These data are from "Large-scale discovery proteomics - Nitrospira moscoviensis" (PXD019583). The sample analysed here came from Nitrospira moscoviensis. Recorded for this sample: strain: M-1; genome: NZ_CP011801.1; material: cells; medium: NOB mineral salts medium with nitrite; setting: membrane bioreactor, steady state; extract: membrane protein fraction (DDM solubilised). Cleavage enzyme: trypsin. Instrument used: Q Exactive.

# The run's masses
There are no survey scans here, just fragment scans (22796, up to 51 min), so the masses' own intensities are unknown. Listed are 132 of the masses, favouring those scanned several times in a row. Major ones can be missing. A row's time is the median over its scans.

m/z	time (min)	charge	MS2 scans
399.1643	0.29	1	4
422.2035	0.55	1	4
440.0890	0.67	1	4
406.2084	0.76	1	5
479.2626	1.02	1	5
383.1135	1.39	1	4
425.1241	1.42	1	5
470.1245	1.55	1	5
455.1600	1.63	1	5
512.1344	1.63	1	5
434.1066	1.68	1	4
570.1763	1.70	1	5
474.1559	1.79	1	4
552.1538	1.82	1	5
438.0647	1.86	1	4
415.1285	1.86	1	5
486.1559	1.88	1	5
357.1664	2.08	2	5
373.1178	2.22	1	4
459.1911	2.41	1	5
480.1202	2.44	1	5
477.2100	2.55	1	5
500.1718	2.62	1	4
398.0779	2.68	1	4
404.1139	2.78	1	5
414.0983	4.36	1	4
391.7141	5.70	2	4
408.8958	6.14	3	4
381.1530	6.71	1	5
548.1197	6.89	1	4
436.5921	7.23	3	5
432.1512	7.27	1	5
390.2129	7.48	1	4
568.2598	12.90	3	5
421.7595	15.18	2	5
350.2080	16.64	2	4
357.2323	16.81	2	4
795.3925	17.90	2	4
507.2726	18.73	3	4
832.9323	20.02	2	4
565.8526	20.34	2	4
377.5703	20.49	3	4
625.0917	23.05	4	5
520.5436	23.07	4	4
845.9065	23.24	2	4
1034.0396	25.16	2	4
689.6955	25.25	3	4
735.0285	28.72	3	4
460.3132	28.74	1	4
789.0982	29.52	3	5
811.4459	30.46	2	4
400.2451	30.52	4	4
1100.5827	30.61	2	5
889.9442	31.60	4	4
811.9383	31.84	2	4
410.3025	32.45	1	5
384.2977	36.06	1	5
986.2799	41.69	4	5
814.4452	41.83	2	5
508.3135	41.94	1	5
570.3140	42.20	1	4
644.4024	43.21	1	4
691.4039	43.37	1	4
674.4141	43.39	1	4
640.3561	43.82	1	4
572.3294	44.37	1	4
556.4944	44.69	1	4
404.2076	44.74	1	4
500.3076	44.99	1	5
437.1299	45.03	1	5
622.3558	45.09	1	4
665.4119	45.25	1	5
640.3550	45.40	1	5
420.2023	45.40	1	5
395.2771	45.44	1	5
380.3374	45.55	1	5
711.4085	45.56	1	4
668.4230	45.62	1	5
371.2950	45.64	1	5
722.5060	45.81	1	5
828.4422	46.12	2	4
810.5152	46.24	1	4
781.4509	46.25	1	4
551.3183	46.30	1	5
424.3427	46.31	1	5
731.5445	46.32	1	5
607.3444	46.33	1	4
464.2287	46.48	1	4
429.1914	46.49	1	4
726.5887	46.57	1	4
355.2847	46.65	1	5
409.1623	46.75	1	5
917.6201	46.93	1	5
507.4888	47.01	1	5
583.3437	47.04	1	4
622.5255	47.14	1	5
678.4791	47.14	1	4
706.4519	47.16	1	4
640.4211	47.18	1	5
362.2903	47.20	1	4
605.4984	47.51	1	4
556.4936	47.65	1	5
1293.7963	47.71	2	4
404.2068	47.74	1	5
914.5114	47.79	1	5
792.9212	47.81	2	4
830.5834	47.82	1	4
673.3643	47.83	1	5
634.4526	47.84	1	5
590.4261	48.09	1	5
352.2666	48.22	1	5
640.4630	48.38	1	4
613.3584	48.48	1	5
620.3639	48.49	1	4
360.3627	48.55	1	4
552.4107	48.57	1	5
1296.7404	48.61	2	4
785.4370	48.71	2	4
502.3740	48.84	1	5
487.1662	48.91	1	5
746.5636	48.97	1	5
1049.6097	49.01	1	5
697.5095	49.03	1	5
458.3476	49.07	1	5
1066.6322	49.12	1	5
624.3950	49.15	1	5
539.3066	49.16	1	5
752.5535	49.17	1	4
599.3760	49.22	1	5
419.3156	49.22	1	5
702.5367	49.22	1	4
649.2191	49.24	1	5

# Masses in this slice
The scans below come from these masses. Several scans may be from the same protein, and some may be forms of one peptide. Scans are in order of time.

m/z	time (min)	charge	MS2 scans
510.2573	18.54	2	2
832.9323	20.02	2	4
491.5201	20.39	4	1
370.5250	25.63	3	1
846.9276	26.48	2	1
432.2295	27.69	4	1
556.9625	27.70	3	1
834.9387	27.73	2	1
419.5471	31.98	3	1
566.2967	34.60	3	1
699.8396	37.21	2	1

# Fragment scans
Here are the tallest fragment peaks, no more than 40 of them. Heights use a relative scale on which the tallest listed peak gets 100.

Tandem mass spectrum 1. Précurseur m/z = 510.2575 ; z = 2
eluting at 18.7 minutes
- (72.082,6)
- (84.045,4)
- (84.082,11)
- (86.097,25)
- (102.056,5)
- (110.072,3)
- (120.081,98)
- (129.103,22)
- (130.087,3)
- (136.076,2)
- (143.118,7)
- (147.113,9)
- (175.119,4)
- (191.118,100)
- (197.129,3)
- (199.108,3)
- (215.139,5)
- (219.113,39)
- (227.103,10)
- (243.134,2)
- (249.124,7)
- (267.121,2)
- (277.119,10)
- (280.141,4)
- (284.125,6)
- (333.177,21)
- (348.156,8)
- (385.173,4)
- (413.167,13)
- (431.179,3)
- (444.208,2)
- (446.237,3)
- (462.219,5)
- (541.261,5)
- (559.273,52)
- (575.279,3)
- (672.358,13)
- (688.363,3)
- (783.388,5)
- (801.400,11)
Assignments:
mz,ion
147.113,y1
333.177,y3
462.219,y4
559.273,y5
280.141,y5++
672.358,y6
801.400,y7
219.113,b2
348.156,b3
129.103,y1-H2O
130.087,y1-NH3
444.208,y4-H2O
541.261,y5-H2O
783.388,y7-H2O
191.118,a2
199.108,int. PE-CO
215.139,int. EL-CO
227.103,int. PE
243.134,int. EL
249.124,int. FE-CO
277.119,int. FE
284.125,int. PEG
413.167,int. PEGE
84.045,imm. E-H2O
84.082,imm. K-NH3
86.097,imm. L/I
102.056,imm. E
120.081,imm. F
Candidate peptides: {"AFELPEGEK": "very high, 99%"}
From: Alginate export domain-containing protein (NITMOv2_4425, A0A0K2GIM6)

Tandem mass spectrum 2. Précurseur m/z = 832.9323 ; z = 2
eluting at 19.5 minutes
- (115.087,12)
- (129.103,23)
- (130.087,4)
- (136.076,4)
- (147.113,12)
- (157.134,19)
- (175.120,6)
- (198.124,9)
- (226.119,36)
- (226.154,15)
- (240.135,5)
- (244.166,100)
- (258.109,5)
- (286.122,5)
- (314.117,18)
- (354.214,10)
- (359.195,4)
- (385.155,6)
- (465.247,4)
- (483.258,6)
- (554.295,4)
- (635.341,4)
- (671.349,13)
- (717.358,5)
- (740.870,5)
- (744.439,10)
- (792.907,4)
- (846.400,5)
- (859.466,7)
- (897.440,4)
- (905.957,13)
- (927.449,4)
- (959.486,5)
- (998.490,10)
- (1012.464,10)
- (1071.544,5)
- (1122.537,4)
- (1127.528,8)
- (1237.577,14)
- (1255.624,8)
Assignments:
mz,ion
147.113,y1
244.166,y2
359.195,y3
635.341,y5
927.449,y7
998.490,y8
1127.528,y9
1255.624,y10
740.870,y12++
129.103,y1-H2O
130.087,y1-NH3
226.154,y2-H2O
157.134,a2
198.124,int. PQ-CO
226.119,int. PQ
354.214,int. PQK
483.258,int. PQKE
554.295,int. PQKEA
717.358,int. PQKEAY
136.076,imm. Y
Candidate peptides: {"AIPQKEAYELYDPK": "very high, 99%"}
From: Alginate export domain-containing protein (NITMOv2_4425, A0A0K2GIM6)

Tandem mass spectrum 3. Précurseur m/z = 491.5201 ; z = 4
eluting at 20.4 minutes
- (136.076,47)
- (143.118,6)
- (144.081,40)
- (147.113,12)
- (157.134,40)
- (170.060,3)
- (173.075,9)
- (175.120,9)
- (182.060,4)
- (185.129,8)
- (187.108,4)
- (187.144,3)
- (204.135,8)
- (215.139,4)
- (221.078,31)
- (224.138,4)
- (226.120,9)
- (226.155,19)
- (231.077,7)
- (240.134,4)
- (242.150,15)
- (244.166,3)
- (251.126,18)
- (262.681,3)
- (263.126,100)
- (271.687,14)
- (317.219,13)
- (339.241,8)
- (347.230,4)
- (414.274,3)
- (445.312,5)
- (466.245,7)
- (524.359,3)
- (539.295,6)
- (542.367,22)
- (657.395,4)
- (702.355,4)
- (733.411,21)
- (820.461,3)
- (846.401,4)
Relative to scan 2, this peptide measures about 298.20 Da heavier. Shared peaks include that scan's y1. Moved by the same mass: scan 2's y2 to 542.367 (y5 here), y3 to 657.395 (y6 here).
Assignments:
mz,ion
147.113,y1
204.135,y2
317.219,y3
445.312,y4
542.367,y5
271.687,y5++
657.395,y6
820.461,y7
185.129,b2
187.108,y2-NH3
157.134,a2
339.241,int. PKI
136.076,imm. Y
Candidate peptides: {"AIPQKEAYELYDPKIGK": "very high, 99%"}
From: Alginate export domain-containing protein (NITMOv2_4425, A0A0K2GIM6)

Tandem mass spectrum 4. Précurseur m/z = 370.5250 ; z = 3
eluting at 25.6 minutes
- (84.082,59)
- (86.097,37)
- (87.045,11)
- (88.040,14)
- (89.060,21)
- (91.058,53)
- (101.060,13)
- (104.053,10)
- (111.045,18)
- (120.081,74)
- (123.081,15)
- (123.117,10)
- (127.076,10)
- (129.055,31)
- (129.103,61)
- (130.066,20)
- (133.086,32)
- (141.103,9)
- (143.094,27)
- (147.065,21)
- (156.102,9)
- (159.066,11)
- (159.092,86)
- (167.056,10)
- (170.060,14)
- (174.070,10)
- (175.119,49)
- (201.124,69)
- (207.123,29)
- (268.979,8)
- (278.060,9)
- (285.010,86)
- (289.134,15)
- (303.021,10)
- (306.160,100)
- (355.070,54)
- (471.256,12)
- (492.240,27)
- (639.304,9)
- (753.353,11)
Assignments:
mz,ion
175.119,y1
306.160,y2
492.240,y3
639.304,y4
753.353,y5
471.256,b4
289.134,y2-NH3
88.040,a1
201.124,a2
84.082,imm. K-NH3
86.097,imm. L/I
104.053,imm. M
120.081,imm. F
159.092,imm. W
Candidate peptides: {"DLKNFWMR": "very high, 99%"}
From: Alginate export domain-containing protein (NITMOv2_4425, A0A0K2GIM6)

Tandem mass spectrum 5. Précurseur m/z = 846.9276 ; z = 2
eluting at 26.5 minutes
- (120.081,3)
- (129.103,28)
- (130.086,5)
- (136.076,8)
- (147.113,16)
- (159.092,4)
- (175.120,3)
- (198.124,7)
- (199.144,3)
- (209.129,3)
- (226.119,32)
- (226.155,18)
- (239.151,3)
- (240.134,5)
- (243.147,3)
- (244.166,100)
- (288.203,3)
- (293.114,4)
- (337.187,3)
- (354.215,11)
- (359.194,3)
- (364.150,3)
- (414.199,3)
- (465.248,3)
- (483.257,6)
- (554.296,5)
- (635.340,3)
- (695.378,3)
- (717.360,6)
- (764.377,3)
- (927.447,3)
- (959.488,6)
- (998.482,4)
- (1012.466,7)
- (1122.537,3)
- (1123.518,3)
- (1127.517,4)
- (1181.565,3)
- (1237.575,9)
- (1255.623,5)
Relative to scan 2, the neutral mass is about 27.99 Da heavier. The peaks in common include scan 2's y1, y2, y3, y5, y7, y8, y9 and y10.
Assignments:
mz,ion
147.113,y1
244.166,y2
359.194,y3
635.340,y5
764.377,y6
927.447,y7
998.482,y8
1127.517,y9
1255.623,y10
695.378,b6
129.103,y1-H2O
130.086,y1-NH3
226.155,y2-H2O
198.124,int. PQ-CO
226.119,int. PQ
293.114,int. YE
354.215,int. PQK
364.150,int. EAY
483.257,int. PQKE
554.296,int. PQKEA
717.360,int. PQKEAY
136.076,imm. Y
Candidate peptides: {"(fo)-AIPQKEAYELYDPK": "high, 90%"}
From: Alginate export domain-containing protein (NITMOv2_4425, A0A0K2GIM6)

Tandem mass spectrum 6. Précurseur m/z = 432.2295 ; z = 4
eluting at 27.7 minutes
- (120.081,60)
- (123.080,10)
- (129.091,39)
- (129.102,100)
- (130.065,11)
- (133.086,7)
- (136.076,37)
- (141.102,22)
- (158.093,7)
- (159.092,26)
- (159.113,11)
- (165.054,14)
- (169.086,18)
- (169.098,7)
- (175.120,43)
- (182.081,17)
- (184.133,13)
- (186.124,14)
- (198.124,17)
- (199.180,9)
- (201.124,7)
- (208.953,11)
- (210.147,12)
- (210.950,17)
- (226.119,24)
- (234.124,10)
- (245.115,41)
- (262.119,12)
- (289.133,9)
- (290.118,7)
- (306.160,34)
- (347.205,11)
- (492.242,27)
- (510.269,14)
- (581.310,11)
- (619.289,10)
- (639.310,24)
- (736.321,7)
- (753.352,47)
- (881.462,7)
Relative to scan 4, the neutral mass is about 616.34 Da heavier. Shared peaks include that scan's y1, y2, y3, y4 and y5.
Assignments:
mz,ion
175.120,y1
306.160,y2
492.242,y3
639.310,y4
753.352,y5
158.093,y1-NH3
289.133,y2-NH3
736.321,y5-NH3
120.081,imm. F
159.092,imm. W
Candidate peptides: {"(cam)-IGKNFDLKNFWMR": "low, 50%", "IGK(cam)NFDLKNFWMR": "very low, 10%", "IGKNFDLK(cam)NFWMR": "very low, 5%", "something else": "very low, 35%"}
From: Alginate export domain-containing protein (NITMOv2_4425, A0A0K2GIM6), if the peptide is right

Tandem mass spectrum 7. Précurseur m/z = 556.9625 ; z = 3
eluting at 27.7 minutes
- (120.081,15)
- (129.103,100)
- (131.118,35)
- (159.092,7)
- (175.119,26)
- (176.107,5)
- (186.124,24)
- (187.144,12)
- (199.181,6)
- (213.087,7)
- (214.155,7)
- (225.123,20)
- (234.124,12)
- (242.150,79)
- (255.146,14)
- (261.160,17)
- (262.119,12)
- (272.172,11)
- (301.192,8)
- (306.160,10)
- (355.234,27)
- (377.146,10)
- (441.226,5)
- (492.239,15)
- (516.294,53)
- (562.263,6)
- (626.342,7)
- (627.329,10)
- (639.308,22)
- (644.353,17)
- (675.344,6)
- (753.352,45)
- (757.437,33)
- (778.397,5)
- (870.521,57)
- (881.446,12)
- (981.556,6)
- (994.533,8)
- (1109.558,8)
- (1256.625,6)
Against scan 4, this peptide measures about 559.31 Da heavier. Recurring here: scan 4's y1, y2, y3, y4 and y5.
Assignments:
mz,ion
175.119,y1
306.160,y2
492.239,y3
639.308,y4
753.352,y5
881.446,y6
441.226,y6++
994.533,y7
1109.558,y8
1256.625,y9
778.397,y12++
675.344,b6
377.146,int. NFD
120.081,imm. F
159.092,imm. W
Candidate peptides: {"IGKNFDLKNFWMR": "very high, 99%"}
From: Alginate export domain-containing protein (NITMOv2_4425, A0A0K2GIM6)
Likely co-fragmented peptide: LQLLQPFPR [z=2] - b2 242.150, y2 272.172, b3 355.234, y4 516.294, y5 644.353, y6 757.437, y7 870.521

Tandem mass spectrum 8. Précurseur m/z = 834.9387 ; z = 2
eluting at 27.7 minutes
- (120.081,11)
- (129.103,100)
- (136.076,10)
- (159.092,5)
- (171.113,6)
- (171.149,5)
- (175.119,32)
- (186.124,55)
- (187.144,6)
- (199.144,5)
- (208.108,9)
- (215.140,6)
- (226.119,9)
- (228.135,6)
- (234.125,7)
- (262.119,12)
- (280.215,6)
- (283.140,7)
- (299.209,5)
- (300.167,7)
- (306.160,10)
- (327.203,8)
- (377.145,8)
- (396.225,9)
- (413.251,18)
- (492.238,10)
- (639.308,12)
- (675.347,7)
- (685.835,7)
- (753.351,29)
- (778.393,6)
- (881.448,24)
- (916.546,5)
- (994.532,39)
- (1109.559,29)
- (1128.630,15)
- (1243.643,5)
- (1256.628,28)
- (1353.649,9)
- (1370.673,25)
Same neutral mass as scan 7, in a different charge state and at about the same time. Recurring here: scan 7's y3, y4, y5, y6, y7, y8, y9 and y12++.
Assignments:
mz,ion
175.119,y1
306.160,y2
492.238,y3
639.308,y4
753.351,y5
881.448,y6
994.532,y7
1109.559,y8
1256.628,y9
1370.673,y10
685.835,y10++
778.393,y12++
171.113,b2
299.209,b3
413.251,b4
675.347,b6
1353.649,y10-NH3
396.225,b4-NH3
186.124,int. GK
234.125,int. NF-CO
262.119,int. NF
300.167,int. GKN
377.145,int. NFD
120.081,imm. F
159.092,imm. W
Candidate peptides: {"IGKNFDLKNFWMR": "very high, 99%"}
From: Alginate export domain-containing protein (NITMOv2_4425, A0A0K2GIM6)

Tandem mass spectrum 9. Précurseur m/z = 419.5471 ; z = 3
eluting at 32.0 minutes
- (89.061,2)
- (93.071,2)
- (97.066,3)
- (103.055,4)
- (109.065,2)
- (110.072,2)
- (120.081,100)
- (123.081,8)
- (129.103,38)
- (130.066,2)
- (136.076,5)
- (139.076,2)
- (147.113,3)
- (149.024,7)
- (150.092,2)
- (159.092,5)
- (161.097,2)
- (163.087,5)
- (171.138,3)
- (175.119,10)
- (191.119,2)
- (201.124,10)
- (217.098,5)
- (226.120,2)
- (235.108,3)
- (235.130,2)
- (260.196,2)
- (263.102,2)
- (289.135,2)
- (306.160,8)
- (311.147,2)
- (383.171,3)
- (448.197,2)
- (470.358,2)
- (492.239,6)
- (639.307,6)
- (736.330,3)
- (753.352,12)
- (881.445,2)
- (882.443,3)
Compared with scan 4, the neutral mass is about 147.07 Da heavier. The peaks in common include scan 4's y1, y2, y3, y4 and y5.
Assignments:
mz,ion
175.119,y1
306.160,y2
492.239,y3
639.307,y4
753.352,y5
881.445,y6
263.102,b2
289.135,y2-NH3
736.330,y5-NH3
235.108,a2
448.197,int. NFW
120.081,imm. F
159.092,imm. W
Candidate peptides: {"FDLKNFWMR": "very high, 99%"}
From: Alginate export domain-containing protein (NITMOv2_4425, A0A0K2GIM6)

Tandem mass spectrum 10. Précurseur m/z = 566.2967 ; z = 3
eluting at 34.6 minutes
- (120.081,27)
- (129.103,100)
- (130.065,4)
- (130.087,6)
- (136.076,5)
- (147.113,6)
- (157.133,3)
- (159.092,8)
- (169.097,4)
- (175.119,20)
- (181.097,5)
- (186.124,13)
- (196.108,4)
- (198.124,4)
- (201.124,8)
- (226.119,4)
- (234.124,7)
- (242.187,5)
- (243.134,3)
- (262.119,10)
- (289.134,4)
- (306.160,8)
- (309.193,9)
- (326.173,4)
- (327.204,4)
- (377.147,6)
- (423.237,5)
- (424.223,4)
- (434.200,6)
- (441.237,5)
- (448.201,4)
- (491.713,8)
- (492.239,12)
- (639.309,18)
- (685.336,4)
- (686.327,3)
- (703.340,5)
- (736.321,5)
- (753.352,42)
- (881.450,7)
Relative to scan 7, this peptide measures about 28.00 Da heavier. Shared peaks include that scan's y1, y2, y3, y4, y5 and y6. Shifted by that mass: scan 7's b6 to 703.340.
Assignments:
mz,ion
175.119,y1
306.160,y2
492.239,y3
639.309,y4
753.352,y5
881.450,y6
327.204,b3
703.340,b6
289.134,y2-NH3
736.321,y5-NH3
181.097,b2-H2O
309.193,b3-H2O
423.237,b4-H2O
424.223,b4-NH3
685.336,b6-H2O
186.124,int. GK
234.124,int. NF-CO
242.187,int. LK
262.119,int. NF
377.147,int. NFD
448.201,int. NFW
120.081,imm. F
159.092,imm. W
Candidate peptides: {"(fo)-IGKNFDLKNFWMR": "high, 85%", "something else": "very low, 15%"}
From: Alginate export domain-containing protein (NITMOv2_4425, A0A0K2GIM6)

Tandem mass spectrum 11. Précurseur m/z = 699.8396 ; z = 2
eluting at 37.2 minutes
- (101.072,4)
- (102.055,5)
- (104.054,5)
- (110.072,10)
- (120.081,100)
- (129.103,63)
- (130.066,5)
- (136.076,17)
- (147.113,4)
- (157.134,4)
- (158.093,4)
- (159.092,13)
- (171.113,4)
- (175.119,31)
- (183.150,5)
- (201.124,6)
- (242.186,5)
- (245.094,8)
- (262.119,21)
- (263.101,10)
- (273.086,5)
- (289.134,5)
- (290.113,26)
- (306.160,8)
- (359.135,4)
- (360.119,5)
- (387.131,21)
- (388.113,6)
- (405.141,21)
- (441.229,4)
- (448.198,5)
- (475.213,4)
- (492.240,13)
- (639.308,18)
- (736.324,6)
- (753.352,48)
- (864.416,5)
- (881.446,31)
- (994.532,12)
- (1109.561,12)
Relative to scan 10, this peptide measures about 298.20 Da lighter. Shared peaks include that scan's y1, y2, y3, y4, y5 and y6. Shifted by that mass: that scan's b6 to 405.141 (b3 here).
Assignments:
mz,ion
175.119,y1
306.160,y2
492.240,y3
639.308,y4
753.352,y5
881.446,y6
441.229,y6++
994.532,y7
1109.561,y8
290.113,b2
405.141,b3
158.093,y1-NH3
289.134,y2-NH3
475.213,y3-NH3
736.324,y5-NH3
864.416,y6-NH3
273.086,b2-NH3
387.131,b3-H2O
388.113,b3-NH3
262.119,a2
242.186,int. LK
263.101,int. FD
448.198,int. NFW
104.054,imm. M
120.081,imm. F
159.092,imm. W
Candidate peptides: {"(fo)-NFDLKNFWMR": "high, 85%", "something else": "very low, 15%"}
From: Alginate export domain-containing protein (NITMOv2_4425, A0A0K2GIM6)

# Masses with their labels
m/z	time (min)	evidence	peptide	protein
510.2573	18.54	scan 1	AFELPEGEK	Alginate export domain-containing protein (A0A0K2GIM6)
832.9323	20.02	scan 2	AIPQKEAYELYDPK	Alginate export domain-containing protein (A0A0K2GIM6)
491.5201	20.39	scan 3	AIPQKEAYELYDPKIGK	Alginate export domain-containing protein (A0A0K2GIM6)
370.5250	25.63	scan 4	DLKNFWMR	Alginate export domain-containing protein (A0A0K2GIM6)
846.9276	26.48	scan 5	(fo)-AIPQKEAYELYDPK	Alginate export domain-containing protein (A0A0K2GIM6)
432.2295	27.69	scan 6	(cam)-IGKNFDLKNFWMR (uncertain)	Alginate export domain-containing protein (A0A0K2GIM6), if the peptide is right
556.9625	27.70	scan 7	IGKNFDLKNFWMR	Alginate export domain-containing protein (A0A0K2GIM6)
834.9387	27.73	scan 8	IGKNFDLKNFWMR	Alginate export domain-containing protein (A0A0K2GIM6)
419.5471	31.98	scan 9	FDLKNFWMR	Alginate export domain-containing protein (A0A0K2GIM6)
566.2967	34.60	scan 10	(fo)-IGKNFDLKNFWMR	Alginate export domain-containing protein (A0A0K2GIM6)
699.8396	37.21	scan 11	(fo)-NFDLKNFWMR	Alginate export domain-containing protein (A0A0K2GIM6)

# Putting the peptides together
- Scans 1, 2, 3, 4, 5, 7, 8, 9, 10 and 11: 7 peptides of Alginate export domain-containing protein (NITMOv2_4425, A0A0K2GIM6). These scans cover residues 36-44 and 54-80 of its 568 residues. Scan 6 may belong here too.